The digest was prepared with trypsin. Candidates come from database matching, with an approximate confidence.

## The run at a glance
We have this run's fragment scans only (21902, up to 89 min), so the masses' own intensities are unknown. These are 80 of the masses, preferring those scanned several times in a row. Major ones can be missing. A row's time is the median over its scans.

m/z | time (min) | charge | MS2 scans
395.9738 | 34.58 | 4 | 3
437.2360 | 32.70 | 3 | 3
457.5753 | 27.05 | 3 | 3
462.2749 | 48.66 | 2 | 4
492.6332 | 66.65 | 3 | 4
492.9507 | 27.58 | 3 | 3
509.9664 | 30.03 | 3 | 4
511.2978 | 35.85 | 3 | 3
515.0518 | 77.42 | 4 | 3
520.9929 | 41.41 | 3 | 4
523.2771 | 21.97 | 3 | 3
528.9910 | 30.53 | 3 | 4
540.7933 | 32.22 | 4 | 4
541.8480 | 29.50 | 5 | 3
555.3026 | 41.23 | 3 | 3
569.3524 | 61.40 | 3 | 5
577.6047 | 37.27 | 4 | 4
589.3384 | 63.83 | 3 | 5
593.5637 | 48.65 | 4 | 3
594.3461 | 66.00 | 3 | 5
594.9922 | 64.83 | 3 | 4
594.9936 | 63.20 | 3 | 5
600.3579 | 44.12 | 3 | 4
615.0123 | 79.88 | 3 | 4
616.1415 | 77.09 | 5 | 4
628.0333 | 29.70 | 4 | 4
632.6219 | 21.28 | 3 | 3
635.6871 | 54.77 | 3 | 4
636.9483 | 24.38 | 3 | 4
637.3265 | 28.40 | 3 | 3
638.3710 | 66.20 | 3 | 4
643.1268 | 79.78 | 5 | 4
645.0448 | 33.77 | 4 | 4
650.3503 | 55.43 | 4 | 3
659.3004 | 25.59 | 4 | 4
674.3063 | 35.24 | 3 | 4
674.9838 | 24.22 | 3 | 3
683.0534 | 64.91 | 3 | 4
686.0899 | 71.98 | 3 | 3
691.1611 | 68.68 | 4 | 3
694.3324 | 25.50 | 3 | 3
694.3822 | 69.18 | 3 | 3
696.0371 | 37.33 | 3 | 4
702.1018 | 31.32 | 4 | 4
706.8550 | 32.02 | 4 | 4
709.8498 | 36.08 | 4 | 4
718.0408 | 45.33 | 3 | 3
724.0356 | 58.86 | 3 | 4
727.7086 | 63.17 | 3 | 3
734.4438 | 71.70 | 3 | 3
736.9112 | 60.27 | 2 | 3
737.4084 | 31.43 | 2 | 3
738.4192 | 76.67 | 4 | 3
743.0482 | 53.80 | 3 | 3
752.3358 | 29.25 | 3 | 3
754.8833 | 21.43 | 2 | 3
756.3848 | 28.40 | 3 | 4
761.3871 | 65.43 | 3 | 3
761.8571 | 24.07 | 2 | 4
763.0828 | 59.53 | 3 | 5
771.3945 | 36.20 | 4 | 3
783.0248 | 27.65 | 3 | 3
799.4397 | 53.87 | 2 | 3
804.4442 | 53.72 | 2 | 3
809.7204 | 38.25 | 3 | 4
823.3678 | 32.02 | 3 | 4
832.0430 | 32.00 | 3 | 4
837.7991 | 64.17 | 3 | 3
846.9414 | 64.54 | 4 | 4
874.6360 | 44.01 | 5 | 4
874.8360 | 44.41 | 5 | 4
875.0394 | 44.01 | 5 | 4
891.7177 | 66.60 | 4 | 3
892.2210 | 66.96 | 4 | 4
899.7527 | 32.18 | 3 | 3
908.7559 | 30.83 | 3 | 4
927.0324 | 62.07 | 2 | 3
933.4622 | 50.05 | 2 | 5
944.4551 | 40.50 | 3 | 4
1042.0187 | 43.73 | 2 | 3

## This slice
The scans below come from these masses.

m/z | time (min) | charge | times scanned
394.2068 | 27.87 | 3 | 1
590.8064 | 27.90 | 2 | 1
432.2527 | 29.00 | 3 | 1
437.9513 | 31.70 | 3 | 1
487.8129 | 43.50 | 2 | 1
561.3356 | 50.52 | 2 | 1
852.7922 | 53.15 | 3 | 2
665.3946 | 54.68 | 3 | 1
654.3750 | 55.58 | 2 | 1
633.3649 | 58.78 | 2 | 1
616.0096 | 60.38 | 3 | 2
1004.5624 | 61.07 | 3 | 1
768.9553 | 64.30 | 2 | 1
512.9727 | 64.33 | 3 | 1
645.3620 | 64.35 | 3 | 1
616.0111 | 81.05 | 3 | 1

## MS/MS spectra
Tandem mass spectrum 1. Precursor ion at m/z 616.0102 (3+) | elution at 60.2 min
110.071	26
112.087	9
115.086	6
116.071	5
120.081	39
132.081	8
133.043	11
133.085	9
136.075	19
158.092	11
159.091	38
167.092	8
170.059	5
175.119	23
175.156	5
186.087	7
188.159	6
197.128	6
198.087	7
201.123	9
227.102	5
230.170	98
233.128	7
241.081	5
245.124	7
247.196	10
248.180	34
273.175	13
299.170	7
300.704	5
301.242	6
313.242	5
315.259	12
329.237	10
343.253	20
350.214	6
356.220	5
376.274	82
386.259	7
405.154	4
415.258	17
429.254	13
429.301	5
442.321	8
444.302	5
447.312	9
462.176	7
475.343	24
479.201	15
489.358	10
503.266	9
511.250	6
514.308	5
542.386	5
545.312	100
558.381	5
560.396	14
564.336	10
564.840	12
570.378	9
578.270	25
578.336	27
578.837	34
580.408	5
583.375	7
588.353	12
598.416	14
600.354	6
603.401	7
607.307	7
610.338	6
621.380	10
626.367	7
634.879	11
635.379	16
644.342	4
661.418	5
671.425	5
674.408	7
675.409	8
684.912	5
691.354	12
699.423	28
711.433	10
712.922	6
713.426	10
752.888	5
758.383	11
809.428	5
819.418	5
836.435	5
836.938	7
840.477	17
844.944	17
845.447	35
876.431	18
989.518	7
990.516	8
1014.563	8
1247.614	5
Best match: (+229.16)-ITRQEIGQIVGC(+57.02)SR
ID confidence: high
What each peak is:
m/z 175.119: y1+
m/z 479.201: y4+
m/z 578.270: y5+
m/z 691.354: y6+
m/z 819.418: y7+
m/z 876.431: y8+
m/z 989.518: y9+
m/z 343.253: b1+
m/z 444.302: b2+
m/z 300.704: b3++
m/z 429.254: b5++
m/z 514.308: b7++
m/z 578.336: b8++
m/z 634.879: b9++
m/z 712.922: b11++
m/z 158.092: y1-NH3+
m/z 245.124: y2-NH3+
m/z 405.154: y3-NH3+
m/z 462.176: y4-NH3+
m/z 583.375: b3-NH3+
m/z 711.433: b4-NH3+
m/z 356.220: b4-NH3++
m/z 840.477: b5-NH3+
m/z 626.367: b9-NH3++
m/z 675.409: b10-H2O++
m/z 315.259: a1+
m/z 610.338: p-NH3+++
m/z 299.170: int. IGQ
m/z 112.087: immonium R-NH3
m/z 133.043: immonium C(cam)
m/z 230.170: cleaved tag
m/z 578.837: b8++ M+1
m/z 635.379: b9++ M+1
m/z 713.426: b11++ M+1
m/z 990.516: y9+ M+1

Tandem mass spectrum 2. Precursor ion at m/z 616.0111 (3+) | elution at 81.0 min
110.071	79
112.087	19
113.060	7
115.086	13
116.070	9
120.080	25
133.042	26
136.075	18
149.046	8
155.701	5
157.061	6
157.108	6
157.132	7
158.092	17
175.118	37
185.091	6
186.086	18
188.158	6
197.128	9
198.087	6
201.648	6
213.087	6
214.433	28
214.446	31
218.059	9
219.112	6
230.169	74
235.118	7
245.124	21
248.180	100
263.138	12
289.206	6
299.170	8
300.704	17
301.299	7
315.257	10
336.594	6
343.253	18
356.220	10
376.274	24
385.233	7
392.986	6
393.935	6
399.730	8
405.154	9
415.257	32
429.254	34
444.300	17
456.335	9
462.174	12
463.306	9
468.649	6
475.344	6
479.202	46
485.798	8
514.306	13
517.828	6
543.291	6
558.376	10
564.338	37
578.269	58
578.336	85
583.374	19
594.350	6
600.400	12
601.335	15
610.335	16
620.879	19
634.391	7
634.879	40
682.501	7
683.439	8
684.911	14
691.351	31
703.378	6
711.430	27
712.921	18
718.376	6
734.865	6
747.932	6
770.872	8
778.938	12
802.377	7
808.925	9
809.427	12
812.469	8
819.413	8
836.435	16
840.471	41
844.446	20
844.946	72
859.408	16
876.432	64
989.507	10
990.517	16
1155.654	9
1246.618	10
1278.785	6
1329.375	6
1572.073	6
Same precursor as scan 1, but 21 min later. The peaks in common include scan 1's b11++, y1+, y4+, y5+, y6+, y7+, y8+ and y9+.
Best match: (+229.16)-ITRQEIGQIVGC(+57.02)SR
ID confidence: high
What each peak is:
m/z 175.118: y1+
m/z 479.202: y4+
m/z 578.269: y5+
m/z 691.351: y6+
m/z 819.413: y7+
m/z 876.432: y8+
m/z 989.507: y9+
m/z 1246.618: y11+
m/z 343.253: b1+
m/z 444.300: b2+
m/z 600.400: b3+
m/z 300.704: b3++
m/z 429.254: b5++
m/z 485.798: b6++
m/z 514.306: b7++
m/z 1155.654: b8+
m/z 578.336: b8++
m/z 634.879: b9++
m/z 712.921: b11++
m/z 157.108: y1-H2O+
m/z 158.092: y1-NH3+
m/z 245.124: y2-NH3+
m/z 405.154: y3-NH3+
m/z 462.174: y4-NH3+
m/z 802.377: y7-NH3+
m/z 859.408: y8-NH3+
m/z 583.374: b3-NH3+
m/z 711.430: b4-NH3+
m/z 356.220: b4-NH3++
m/z 840.471: b5-NH3+
m/z 315.257: a1+
m/z 610.335: p-NH3+++
m/z 186.086: int. GQ
m/z 218.059: int. GC(+57.02)
m/z 299.170: int. IGQ
m/z 112.087: immonium R-NH3
m/z 133.042: immonium C(cam)
m/z 230.169: cleaved tag

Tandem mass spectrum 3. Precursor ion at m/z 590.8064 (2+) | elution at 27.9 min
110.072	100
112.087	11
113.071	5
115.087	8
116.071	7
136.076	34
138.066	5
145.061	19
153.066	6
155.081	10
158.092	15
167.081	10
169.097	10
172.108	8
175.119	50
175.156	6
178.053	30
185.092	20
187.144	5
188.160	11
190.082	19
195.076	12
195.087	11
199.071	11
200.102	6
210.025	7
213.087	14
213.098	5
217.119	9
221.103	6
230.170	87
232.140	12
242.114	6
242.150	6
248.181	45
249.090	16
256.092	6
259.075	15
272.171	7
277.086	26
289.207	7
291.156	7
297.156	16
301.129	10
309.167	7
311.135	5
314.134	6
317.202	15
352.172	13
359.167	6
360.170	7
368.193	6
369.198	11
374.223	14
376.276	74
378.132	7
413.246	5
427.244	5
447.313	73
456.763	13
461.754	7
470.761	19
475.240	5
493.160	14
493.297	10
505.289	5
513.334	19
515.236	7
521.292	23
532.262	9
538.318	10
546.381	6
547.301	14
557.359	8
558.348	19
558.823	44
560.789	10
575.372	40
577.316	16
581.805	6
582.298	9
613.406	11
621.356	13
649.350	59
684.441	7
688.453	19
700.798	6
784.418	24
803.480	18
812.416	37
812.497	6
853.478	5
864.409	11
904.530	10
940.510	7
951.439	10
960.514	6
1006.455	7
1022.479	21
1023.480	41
Best match: (+229.16)-SGFQYHGR
ID confidence: high
What each peak is:
m/z 175.119: y1+
m/z 232.140: y2+
m/z 369.198: y3+
m/z 532.262: y4+
m/z 864.409: y7+
m/z 317.202: b1+
m/z 374.223: b2+
m/z 521.292: b3+
m/z 649.350: b4+
m/z 812.416: b5+
m/z 475.240: b6++
m/z 158.092: y1-NH3+
m/z 352.172: y3-NH3+
m/z 515.236: y4-NH3+
m/z 289.207: a1+
m/z 493.297: a3+
m/z 621.356: a4+
m/z 784.418: a5+
m/z 581.805: p-H2O++
m/z 582.298: p-NH3++
m/z 110.072: immonium H
m/z 112.087: immonium R-NH3
m/z 136.076: immonium Y
m/z 230.170: cleaved tag

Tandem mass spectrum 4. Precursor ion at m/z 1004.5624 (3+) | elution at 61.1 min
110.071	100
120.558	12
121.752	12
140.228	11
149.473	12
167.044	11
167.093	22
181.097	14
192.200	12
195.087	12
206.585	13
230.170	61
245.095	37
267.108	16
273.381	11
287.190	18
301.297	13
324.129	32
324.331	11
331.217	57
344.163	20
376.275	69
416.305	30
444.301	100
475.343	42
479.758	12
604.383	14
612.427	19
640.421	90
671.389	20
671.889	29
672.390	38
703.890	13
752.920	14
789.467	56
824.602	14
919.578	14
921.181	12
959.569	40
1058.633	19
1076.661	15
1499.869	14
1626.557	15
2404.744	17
Best match: (+229.16)-TIPVPM(+15.99)VVGHEYVGEVVGIGQEVK(+229.16) picked at isotope +1
ID confidence: fairly high
What each peak is:
m/z 376.275: y1+
m/z 475.343: y2+
m/z 604.383: y3+
m/z 789.467: y5+
m/z 959.569: y7+
m/z 1058.633: y8+
m/z 672.390: y11++
m/z 331.217: b1+
m/z 444.301: b2+
m/z 640.421: b4+
m/z 919.578: b7-CH4SO+
m/z 416.305: a2+
m/z 612.427: a4+
m/z 167.093: int. GH-CO
m/z 195.087: int. GH
m/z 245.095: int. PM(+15.99)
m/z 267.108: int. HE
m/z 324.129: int. GHE
m/z 344.163: int. VPM(+15.99)
m/z 110.071: immonium H
m/z 230.170: cleaved tag

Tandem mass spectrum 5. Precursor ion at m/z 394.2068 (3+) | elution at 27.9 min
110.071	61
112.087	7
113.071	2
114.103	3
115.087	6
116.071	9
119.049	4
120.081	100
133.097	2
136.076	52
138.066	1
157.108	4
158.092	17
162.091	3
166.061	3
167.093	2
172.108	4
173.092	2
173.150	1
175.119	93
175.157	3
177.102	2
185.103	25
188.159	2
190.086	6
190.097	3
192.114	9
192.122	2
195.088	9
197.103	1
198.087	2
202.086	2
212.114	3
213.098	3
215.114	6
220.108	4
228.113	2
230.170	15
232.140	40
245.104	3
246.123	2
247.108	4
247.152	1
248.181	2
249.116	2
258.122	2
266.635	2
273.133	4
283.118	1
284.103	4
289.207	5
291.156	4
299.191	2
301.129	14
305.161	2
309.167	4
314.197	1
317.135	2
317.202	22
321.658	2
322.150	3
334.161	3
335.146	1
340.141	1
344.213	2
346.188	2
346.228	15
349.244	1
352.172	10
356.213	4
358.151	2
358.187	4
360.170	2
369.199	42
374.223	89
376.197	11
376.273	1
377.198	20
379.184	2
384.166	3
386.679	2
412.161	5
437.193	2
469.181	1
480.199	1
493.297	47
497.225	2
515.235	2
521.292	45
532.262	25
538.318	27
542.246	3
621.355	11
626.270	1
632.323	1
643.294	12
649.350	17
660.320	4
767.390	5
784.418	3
Same neutral mass as scan 3, in a different charge state and at about the same time. The peaks in common include scan 3's b1+, b2+, b3+, b4+, y1+, y2+, y3+ and y4+.
Best match: (+229.16)-SGFQYHGR
ID confidence: high
What each peak is:
m/z 175.119: y1+
m/z 232.140: y2+
m/z 369.199: y3+
m/z 185.103: y3++
m/z 532.262: y4+
m/z 266.635: y4++
m/z 660.320: y5+
m/z 317.202: b1+
m/z 374.223: b2+
m/z 521.292: b3+
m/z 649.350: b4+
m/z 157.108: y1-H2O+
m/z 158.092: y1-NH3+
m/z 215.114: y2-NH3+
m/z 352.172: y3-NH3+
m/z 515.235: y4-NH3+
m/z 258.122: y4-NH3++
m/z 643.294: y5-NH3+
m/z 322.150: y5-NH3++
m/z 356.213: b2-H2O+
m/z 632.323: b4-NH3+
m/z 289.207: a1+
m/z 346.228: a2+
m/z 493.297: a3+
m/z 621.355: a4+
m/z 167.093: int. HG-CO
m/z 195.088: int. HG
m/z 273.133: int. YH-CO
m/z 301.129: int. YH
m/z 358.151: int. YHG
m/z 110.071: immonium H
m/z 112.087: immonium R-NH3
m/z 120.081: immonium F
m/z 136.076: immonium Y
m/z 230.170: cleaved tag

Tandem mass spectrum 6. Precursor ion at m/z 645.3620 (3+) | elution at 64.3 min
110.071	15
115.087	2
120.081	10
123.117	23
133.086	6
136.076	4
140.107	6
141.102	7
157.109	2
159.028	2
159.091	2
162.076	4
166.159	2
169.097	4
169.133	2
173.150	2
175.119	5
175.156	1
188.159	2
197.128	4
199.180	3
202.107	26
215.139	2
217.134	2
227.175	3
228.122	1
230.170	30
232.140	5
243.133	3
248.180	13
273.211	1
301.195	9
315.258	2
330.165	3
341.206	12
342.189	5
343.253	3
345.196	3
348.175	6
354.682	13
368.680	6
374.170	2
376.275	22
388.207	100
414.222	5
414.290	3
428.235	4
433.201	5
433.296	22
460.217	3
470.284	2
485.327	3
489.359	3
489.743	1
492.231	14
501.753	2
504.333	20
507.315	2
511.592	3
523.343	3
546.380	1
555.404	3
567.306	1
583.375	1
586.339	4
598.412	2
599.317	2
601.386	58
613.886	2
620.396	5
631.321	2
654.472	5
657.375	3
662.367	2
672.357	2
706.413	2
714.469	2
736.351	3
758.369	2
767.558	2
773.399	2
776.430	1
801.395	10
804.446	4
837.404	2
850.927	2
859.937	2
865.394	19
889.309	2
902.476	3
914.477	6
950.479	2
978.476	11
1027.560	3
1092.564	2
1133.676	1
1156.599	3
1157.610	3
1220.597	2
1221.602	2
Best match: (+229.16)-DM(+15.99)PFELIEIPAGK(+229.16)
ID confidence: high
What each peak is:
m/z 376.275: y1+
m/z 433.296: y2+
m/z 504.333: y3+
m/z 601.386: y4+
m/z 301.195: y4++
m/z 714.469: y5+
m/z 345.196: b1+
m/z 492.231: b2+
m/z 736.351: b4+
m/z 865.394: b5+
m/z 978.476: b6+
m/z 1220.597: b8+
m/z 583.375: y4-H2O+
m/z 470.284: y7-NH3++
m/z 428.235: b2-CH4SO+
m/z 672.357: b4-CH4SO+
m/z 801.395: b5-CH4SO+
m/z 914.477: b6-CH4SO+
m/z 1027.560: b7-CH4SO+
m/z 1156.599: b8-CH4SO+
m/z 837.404: a5+
m/z 950.479: a6+
m/z 374.170: int. PFE
m/z 120.081: immonium F
m/z 230.170: cleaved tag
m/z 1157.610: b8-CH4SO+ M+1
m/z 1221.602: b8+ M+1

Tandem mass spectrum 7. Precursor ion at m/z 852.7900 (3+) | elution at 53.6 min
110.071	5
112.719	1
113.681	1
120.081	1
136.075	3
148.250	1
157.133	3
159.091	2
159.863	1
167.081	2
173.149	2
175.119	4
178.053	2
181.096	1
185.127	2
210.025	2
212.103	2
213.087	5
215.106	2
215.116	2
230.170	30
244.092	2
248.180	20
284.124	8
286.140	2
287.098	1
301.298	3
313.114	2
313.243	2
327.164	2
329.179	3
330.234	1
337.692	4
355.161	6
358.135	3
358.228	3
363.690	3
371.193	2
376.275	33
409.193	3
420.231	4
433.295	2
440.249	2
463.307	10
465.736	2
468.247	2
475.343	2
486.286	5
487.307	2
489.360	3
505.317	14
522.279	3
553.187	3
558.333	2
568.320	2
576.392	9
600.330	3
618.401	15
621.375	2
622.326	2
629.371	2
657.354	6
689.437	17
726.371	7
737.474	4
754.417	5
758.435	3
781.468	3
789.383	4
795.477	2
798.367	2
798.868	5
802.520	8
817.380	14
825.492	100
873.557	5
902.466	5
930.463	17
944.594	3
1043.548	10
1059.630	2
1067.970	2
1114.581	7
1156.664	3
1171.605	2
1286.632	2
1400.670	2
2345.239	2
Best match: (+229.16)-GAQNGC(+57.02)IIAGDNPDAALALEK(+229.16)
ID confidence: high
What each peak is:
m/z 376.275: y1+
m/z 505.317: y2+
m/z 618.401: y3+
m/z 689.437: y4+
m/z 802.520: y5+
m/z 873.557: y6+
m/z 944.594: y7+
m/z 1059.630: y8+
m/z 1156.664: y9+
m/z 358.228: b2+
m/z 486.286: b3+
m/z 600.330: b4+
m/z 657.354: b5+
m/z 817.380: b6+
m/z 930.463: b7+
m/z 1043.548: b8+
m/z 1114.581: b9+
m/z 1171.605: b10+
m/z 1286.632: b11+
m/z 1400.670: b12+
m/z 487.307: y2-H2O+
m/z 330.234: a2+
m/z 789.383: a6+
m/z 902.466: a7+
m/z 244.092: int. AGD
m/z 284.124: int. PDA
m/z 287.098: int. GDN
m/z 355.161: int. PDAA
m/z 358.135: int. AGDN
m/z 371.193: int. DAAL
m/z 468.247: int. PDAAL
m/z 230.170: cleaved tag

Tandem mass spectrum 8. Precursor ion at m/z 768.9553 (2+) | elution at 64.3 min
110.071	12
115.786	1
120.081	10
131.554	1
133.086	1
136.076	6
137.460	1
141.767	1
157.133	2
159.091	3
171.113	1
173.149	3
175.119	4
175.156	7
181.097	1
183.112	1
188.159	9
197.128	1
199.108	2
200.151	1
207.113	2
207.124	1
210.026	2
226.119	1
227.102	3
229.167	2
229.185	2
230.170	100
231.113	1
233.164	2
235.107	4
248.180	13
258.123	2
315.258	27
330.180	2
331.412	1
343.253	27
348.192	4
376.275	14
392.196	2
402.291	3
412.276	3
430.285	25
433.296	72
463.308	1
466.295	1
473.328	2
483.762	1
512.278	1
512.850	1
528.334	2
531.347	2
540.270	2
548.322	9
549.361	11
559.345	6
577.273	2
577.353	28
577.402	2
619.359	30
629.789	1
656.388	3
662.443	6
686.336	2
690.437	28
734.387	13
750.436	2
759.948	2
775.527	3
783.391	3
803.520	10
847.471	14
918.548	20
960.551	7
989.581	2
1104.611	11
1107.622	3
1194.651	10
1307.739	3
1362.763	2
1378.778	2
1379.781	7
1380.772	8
Best match: (+229.16)-ISFLIDADGK(+229.16)
ID confidence: high
What each peak is:
m/z 376.275: y1+
m/z 433.296: y2+
m/z 548.322: y3+
m/z 619.359: y4+
m/z 734.387: y5+
m/z 847.471: y6+
m/z 960.551: y7+
m/z 1107.622: y8+
m/z 1194.651: y9+
m/z 343.253: b1+
m/z 430.285: b2+
m/z 577.353: b3+
m/z 690.437: b4+
m/z 803.520: b5+
m/z 918.548: b6+
m/z 989.581: b7+
m/z 1104.611: b8+
m/z 412.276: b2-H2O+
m/z 559.345: b3-H2O+
m/z 315.258: a1+
m/z 402.291: a2+
m/z 549.361: a3+
m/z 662.443: a4+
m/z 775.527: a5+
m/z 759.948: p-H2O++
m/z 207.113: int. SF-CO
m/z 235.107: int. SF
m/z 330.180: int. SFL-H2O
m/z 348.192: int. SFL
m/z 120.081: immonium F
m/z 230.170: cleaved tag

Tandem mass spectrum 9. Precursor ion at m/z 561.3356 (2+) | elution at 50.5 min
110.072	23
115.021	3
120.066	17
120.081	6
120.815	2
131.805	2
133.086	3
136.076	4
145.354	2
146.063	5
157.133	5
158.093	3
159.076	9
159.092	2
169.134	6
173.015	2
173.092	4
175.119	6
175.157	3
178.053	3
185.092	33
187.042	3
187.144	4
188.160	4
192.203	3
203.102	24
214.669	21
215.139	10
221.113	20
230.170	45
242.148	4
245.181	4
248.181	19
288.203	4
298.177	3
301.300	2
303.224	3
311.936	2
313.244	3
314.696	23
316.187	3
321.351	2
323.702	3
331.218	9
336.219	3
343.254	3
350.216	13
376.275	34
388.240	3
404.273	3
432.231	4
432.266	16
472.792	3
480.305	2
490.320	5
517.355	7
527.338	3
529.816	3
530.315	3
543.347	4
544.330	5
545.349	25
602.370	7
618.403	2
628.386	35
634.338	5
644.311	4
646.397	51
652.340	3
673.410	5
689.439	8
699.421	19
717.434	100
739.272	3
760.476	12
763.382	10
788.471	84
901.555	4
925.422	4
Best match: (+229.16)-TTLTAAITT
ID confidence: high
What each peak is:
m/z 120.066: y1+
m/z 221.113: y2+
m/z 331.218: b1+
m/z 432.266: b2+
m/z 545.349: b3+
m/z 646.397: b4+
m/z 717.434: b5+
m/z 788.471: b6+
m/z 901.555: b7+
m/z 203.102: y2-H2O+
m/z 316.187: y3-H2O+
m/z 527.338: b3-H2O+
m/z 628.386: b4-H2O+
m/z 699.421: b5-H2O+
m/z 303.224: a1+
m/z 404.273: a2+
m/z 517.355: a3+
m/z 618.403: a4+
m/z 689.439: a5+
m/z 760.476: a6+
m/z 173.092: int. TA
m/z 187.144: int. TL-CO
m/z 215.139: int. TL
m/z 230.170: cleaved tag

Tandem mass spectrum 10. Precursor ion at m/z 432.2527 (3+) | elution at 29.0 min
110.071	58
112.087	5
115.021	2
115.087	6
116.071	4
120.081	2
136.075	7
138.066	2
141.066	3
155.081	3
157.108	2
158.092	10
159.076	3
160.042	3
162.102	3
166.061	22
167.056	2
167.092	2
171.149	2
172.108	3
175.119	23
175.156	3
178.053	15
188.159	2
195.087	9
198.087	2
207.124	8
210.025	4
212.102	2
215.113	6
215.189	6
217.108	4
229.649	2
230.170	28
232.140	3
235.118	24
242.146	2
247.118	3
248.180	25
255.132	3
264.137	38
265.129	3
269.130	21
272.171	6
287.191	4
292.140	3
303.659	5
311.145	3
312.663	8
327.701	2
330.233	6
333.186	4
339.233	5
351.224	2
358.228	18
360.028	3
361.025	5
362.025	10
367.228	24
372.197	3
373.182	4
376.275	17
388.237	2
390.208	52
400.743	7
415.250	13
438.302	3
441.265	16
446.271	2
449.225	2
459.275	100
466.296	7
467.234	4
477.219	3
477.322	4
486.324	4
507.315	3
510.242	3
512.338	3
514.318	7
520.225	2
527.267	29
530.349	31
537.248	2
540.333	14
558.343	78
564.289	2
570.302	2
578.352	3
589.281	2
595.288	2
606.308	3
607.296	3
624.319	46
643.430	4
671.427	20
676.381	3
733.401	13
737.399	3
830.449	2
Best match: (+229.16)-GATVLPHGTGR
ID confidence: high
What each peak is:
m/z 175.119: y1+
m/z 232.140: y2+
m/z 333.186: y3+
m/z 390.208: y4+
m/z 527.267: y5+
m/z 264.137: y5++
m/z 624.319: y6+
m/z 312.663: y6++
m/z 737.399: y7+
m/z 287.191: b1+
m/z 358.228: b2+
m/z 459.275: b3+
m/z 558.343: b4+
m/z 671.427: b5+
m/z 157.108: y1-H2O+
m/z 158.092: y1-NH3+
m/z 215.113: y2-NH3+
m/z 372.197: y4-H2O+
m/z 373.182: y4-NH3+
m/z 510.242: y5-NH3+
m/z 255.132: y5-H2O++
m/z 606.308: y6-H2O+
m/z 607.296: y6-NH3+
m/z 303.659: y6-H2O++
m/z 441.265: b3-H2O+
m/z 540.333: b4-H2O+
m/z 330.233: a2+
m/z 530.349: a4+
m/z 643.430: a5+
m/z 141.066: int. GT-H2O
m/z 159.076: int. GT
m/z 167.092: int. HG-CO
m/z 195.087: int. HG
m/z 207.124: int. PH-CO
m/z 235.118: int. PH
m/z 292.140: int. PHG
m/z 110.071: immonium H
m/z 112.087: immonium R-NH3
m/z 230.170: cleaved tag

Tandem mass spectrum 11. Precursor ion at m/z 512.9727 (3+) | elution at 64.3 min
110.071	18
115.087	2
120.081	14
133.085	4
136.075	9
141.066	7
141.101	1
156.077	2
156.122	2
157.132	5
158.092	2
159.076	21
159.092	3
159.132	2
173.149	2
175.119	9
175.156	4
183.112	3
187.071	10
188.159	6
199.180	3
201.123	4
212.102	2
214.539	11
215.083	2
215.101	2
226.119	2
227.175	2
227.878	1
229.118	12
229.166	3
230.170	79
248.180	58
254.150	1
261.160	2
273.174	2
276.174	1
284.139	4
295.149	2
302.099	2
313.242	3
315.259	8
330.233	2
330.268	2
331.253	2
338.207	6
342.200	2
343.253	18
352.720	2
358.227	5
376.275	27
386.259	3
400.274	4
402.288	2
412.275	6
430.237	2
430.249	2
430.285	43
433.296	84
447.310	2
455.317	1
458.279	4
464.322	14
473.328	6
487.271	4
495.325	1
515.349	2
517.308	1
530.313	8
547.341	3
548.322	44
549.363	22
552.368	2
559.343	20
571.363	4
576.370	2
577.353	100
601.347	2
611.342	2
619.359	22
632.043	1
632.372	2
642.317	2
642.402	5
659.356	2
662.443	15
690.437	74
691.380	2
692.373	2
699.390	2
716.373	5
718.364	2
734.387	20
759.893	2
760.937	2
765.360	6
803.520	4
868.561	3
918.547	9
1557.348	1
Same neutral mass as scan 8, at another charge and at about the same time. The peaks in common include that scan's b4+, b5+, b6+, y1+, y2+, y3+, y4+ and y5+.
Best match: (+229.16)-ISFLIDADGK(+229.16)
ID confidence: high
What each peak is:
m/z 376.275: y1+
m/z 433.296: y2+
m/z 548.322: y3+
m/z 619.359: y4+
m/z 734.387: y5+
m/z 343.253: b1+
m/z 430.285: b2+
m/z 577.353: b3+
m/z 690.437: b4+
m/z 803.520: b5+
m/z 918.547: b6+
m/z 530.313: y3-H2O+
m/z 601.347: y4-H2O+
m/z 716.373: y5-H2O+
m/z 412.275: b2-H2O+
m/z 559.343: b3-H2O+
m/z 315.259: a1+
m/z 402.288: a2+
m/z 549.363: a3+
m/z 662.443: a4+
m/z 159.076: int. DA-CO
m/z 187.071: int. DA
m/z 199.180: int. LI-CO
m/z 201.123: int. ID-CO
m/z 227.175: int. LI
m/z 229.118: int. ID
m/z 261.160: int. FL
m/z 302.099: int. DAD
m/z 342.200: int. LID
m/z 120.081: immonium F
m/z 230.170: cleaved tag

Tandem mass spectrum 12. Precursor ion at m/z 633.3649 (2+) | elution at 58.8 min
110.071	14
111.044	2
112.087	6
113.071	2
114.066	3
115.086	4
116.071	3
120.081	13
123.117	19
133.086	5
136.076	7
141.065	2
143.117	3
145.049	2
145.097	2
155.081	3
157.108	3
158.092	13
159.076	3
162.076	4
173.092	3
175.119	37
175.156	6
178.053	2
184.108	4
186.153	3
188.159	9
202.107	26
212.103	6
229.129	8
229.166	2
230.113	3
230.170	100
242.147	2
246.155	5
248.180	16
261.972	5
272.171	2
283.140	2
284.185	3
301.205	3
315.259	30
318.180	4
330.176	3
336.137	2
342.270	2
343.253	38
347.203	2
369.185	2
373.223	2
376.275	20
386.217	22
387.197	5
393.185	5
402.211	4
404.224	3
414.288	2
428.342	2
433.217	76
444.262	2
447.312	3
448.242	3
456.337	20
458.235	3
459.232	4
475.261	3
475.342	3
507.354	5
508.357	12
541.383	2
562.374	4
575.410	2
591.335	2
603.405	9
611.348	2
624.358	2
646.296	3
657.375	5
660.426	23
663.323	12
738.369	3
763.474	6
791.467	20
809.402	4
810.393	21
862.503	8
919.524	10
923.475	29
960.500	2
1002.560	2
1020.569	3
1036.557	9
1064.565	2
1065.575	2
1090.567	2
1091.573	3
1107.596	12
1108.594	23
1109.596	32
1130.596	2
Best match: (+229.16)-ILFGMAGTAR
ID confidence: high
What each peak is:
m/z 175.119: y1+
m/z 246.155: y2+
m/z 347.203: y3+
m/z 404.224: y4+
m/z 475.261: y5+
m/z 663.323: y7+
m/z 810.393: y8+
m/z 923.475: y9+
m/z 343.253: b1+
m/z 456.337: b2+
m/z 603.405: b3+
m/z 660.426: b4+
m/z 791.467: b5+
m/z 862.503: b6+
m/z 919.524: b7+
m/z 1020.569: b8+
m/z 157.108: y1-H2O+
m/z 158.092: y1-NH3+
m/z 229.129: y2-NH3+
m/z 330.176: y3-NH3+
m/z 386.217: y4-H2O+
m/z 387.197: y4-NH3+
m/z 458.235: y5-NH3+
m/z 646.296: y7-NH3+
m/z 1002.560: b8-H2O+
m/z 315.259: a1+
m/z 428.342: a2+
m/z 575.410: a3+
m/z 763.474: a5+
m/z 624.358: p-H2O++
m/z 212.103: int. AGT-H2O
m/z 230.113: int. AGT
m/z 318.180: int. LFG
m/z 336.137: int. FGM
m/z 112.087: immonium R-NH3
m/z 120.081: immonium F
m/z 230.170: cleaved tag

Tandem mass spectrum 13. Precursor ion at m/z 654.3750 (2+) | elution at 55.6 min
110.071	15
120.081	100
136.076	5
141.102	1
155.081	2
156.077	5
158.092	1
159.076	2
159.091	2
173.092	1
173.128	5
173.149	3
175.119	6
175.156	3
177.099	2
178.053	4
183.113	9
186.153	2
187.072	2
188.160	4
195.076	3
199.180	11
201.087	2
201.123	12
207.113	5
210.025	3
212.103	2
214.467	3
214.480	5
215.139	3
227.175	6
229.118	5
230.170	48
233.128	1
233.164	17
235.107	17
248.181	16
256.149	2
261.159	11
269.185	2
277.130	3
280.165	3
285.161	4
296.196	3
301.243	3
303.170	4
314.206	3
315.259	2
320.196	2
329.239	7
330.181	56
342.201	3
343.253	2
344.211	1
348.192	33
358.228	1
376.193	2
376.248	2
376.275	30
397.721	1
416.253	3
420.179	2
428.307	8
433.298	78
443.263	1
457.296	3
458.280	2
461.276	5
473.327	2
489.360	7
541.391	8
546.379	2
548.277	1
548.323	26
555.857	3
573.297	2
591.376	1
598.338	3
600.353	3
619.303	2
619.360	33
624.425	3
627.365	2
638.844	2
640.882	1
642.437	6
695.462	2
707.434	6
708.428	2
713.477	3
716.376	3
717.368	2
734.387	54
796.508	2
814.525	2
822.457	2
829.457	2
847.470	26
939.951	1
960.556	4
Compared with scan 8, this peptide measures about 229.16 Da lighter. Shared peaks include scan 8's y1+, y2+, y3+, y4+, y5+, y6+ and y7+. Shifted by that mass: that scan's b2+ to 201.123, b3+ to 348.192, b4+ to 461.276.
Best match: ISFLIDADGK(+229.16)
ID confidence: high
What each peak is:
m/z 376.275: y1+
m/z 433.298: y2+
m/z 548.323: y3+
m/z 619.360: y4+
m/z 734.387: y5+
m/z 847.470: y6+
m/z 960.556: y7+
m/z 201.123: b2+
m/z 348.192: b3+
m/z 461.276: b4+
m/z 716.376: y5-H2O+
m/z 717.368: y5-NH3+
m/z 829.457: y6-H2O+
m/z 183.113: b2-H2O+
m/z 330.181: b3-H2O+
m/z 443.263: b4-H2O+
m/z 173.128: a2+
m/z 320.196: a3+
m/z 159.076: int. DA-CO
m/z 187.072: int. DA
m/z 199.180: int. LI-CO
m/z 207.113: int. SF-CO
m/z 227.175: int. LI
m/z 229.118: int. ID
m/z 233.164: int. FL-CO
m/z 235.107: int. SF
m/z 261.159: int. FL
m/z 342.201: int. LID
m/z 120.081: immonium F
m/z 230.170: cleaved tag

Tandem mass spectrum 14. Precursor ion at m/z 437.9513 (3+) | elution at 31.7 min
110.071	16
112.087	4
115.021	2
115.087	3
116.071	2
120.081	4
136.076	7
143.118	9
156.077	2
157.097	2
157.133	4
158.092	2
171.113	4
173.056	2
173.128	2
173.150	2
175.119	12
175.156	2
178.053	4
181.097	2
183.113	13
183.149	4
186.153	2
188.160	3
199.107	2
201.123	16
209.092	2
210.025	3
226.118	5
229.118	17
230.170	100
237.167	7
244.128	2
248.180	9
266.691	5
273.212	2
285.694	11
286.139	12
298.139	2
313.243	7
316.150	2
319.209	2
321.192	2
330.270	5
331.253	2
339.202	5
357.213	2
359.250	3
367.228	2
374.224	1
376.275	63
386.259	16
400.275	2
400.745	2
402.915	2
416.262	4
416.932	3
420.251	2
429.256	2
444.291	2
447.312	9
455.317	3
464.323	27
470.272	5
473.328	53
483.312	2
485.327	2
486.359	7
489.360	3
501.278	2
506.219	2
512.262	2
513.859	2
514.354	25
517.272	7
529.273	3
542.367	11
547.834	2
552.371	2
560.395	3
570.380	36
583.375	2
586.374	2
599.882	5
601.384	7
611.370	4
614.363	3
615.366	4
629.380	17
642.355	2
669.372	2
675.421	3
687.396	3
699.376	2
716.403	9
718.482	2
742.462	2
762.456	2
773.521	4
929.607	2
Best match: LDGVK(+229.16)PPK(+229.16)
ID confidence: high
What each peak is:
m/z 376.275: y1+
m/z 473.328: y2+
m/z 237.167: y2++
m/z 570.380: y3+
m/z 285.694: y3++
m/z 464.323: y4++
m/z 513.859: y5++
m/z 542.367: y6++
m/z 599.882: y7++
m/z 229.118: b2+
m/z 286.139: b3+
m/z 742.462: b5+
m/z 359.250: y1-NH3+
m/z 455.317: y2-H2O+
m/z 552.371: y3-H2O+
m/z 201.123: a2+
m/z 514.354: int. GVK(+229.16)
m/z 629.380: int. DGVK(+229.16)
m/z 230.170: cleaved tag

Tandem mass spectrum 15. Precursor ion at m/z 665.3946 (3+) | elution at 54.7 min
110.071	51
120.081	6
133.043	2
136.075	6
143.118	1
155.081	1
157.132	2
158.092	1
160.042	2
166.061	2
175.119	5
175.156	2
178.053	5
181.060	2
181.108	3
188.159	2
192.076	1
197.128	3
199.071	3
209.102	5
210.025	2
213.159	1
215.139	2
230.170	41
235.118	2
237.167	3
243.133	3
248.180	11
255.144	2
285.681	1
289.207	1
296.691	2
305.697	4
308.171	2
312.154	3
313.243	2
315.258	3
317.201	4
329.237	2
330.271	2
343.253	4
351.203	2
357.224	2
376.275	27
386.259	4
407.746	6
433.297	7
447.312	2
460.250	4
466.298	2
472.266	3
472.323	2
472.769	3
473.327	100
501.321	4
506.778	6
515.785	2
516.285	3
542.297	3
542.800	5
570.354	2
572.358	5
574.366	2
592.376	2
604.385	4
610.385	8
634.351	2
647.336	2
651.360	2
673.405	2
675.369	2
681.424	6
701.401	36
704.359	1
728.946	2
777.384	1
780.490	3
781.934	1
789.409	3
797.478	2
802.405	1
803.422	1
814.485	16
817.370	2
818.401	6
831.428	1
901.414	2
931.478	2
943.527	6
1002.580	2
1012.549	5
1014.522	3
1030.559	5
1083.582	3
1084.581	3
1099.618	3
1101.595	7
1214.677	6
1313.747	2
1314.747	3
Best match: (+229.16)-LGTAEIESALVAHPK(+229.16)
ID confidence: high
What each peak is:
m/z 376.275: y1+
m/z 473.327: y2+
m/z 237.167: y2++
m/z 610.385: y3+
m/z 305.697: y3++
m/z 681.424: y4+
m/z 780.490: y5+
m/z 343.253: b1+
m/z 501.321: b3+
m/z 572.358: b4+
m/z 701.401: b5+
m/z 814.485: b6+
m/z 943.527: b7+
m/z 1030.559: b8+
m/z 1101.595: b9+
m/z 1214.677: b10+
m/z 1313.747: b11+
m/z 592.376: y3-H2O+
m/z 1012.549: b8-H2O+
m/z 1083.582: b9-H2O+
m/z 315.258: a1+
m/z 673.405: a5+
m/z 181.108: int. AH-CO
m/z 209.102: int. AH
m/z 213.159: int. LV
m/z 215.139: int. EI-CO
m/z 235.118: int. HP
m/z 243.133: int. EI
m/z 308.171: int. VAH
m/z 110.071: immonium H
m/z 230.170: cleaved tag
m/z 1084.581: b9-H2O+ M+1
m/z 1314.747: b11+ M+1

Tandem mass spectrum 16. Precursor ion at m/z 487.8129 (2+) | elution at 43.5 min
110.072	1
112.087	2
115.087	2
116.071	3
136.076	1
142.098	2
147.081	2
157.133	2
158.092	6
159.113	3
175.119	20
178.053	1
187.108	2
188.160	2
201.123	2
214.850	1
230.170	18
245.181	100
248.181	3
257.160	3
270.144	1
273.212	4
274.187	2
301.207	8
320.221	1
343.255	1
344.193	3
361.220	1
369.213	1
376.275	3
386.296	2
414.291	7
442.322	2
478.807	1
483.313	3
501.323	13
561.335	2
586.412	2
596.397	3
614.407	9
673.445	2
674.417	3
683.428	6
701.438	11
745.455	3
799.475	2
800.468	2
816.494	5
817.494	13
Best match: (+229.16)-AISLSVR
ID confidence: high
What each peak is:
m/z 175.119: y1+
m/z 274.187: y2+
m/z 361.220: y3+
m/z 561.335: y5+
m/z 674.417: y6+
m/z 301.207: b1+
m/z 414.291: b2+
m/z 501.323: b3+
m/z 614.407: b4+
m/z 701.438: b5+
m/z 158.092: y1-NH3+
m/z 257.160: y2-NH3+
m/z 344.193: y3-NH3+
m/z 483.313: b3-H2O+
m/z 596.397: b4-H2O+
m/z 683.428: b5-H2O+
m/z 273.212: a1+
m/z 386.296: a2+
m/z 586.412: a4+
m/z 673.445: a5+
m/z 478.807: p-H2O++
m/z 112.087: immonium R-NH3
m/z 230.170: cleaved tag

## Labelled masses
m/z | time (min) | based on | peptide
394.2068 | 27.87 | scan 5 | (+229.16)-SGFQYHGR
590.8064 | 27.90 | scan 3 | (+229.16)-SGFQYHGR
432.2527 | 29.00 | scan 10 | (+229.16)-GATVLPHGTGR
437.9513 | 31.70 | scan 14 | LDGVK(+229.16)PPK(+229.16)
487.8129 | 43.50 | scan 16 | (+229.16)-AISLSVR
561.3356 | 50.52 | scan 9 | (+229.16)-TTLTAAITT
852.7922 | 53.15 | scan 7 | (+229.16)-GAQNGC(+57.02)IIAGDNPDAALALEK(+229.16)
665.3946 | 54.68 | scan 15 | (+229.16)-LGTAEIESALVAHPK(+229.16)
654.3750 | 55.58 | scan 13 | ISFLIDADGK(+229.16)
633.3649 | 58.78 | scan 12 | (+229.16)-ILFGMAGTAR
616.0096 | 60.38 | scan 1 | (+229.16)-ITRQEIGQIVGC(+57.02)SR
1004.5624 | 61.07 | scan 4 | (+229.16)-TIPVPM(+15.99)VVGHEYVGEVVGIGQEVK(+229.16) picked at isotope +1
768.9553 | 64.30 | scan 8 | (+229.16)-ISFLIDADGK(+229.16)
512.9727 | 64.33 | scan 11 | (+229.16)-ISFLIDADGK(+229.16)
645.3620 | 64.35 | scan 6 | (+229.16)-DM(+15.99)PFELIEIPAGK(+229.16)
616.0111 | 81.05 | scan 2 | (+229.16)-ITRQEIGQIVGC(+57.02)SR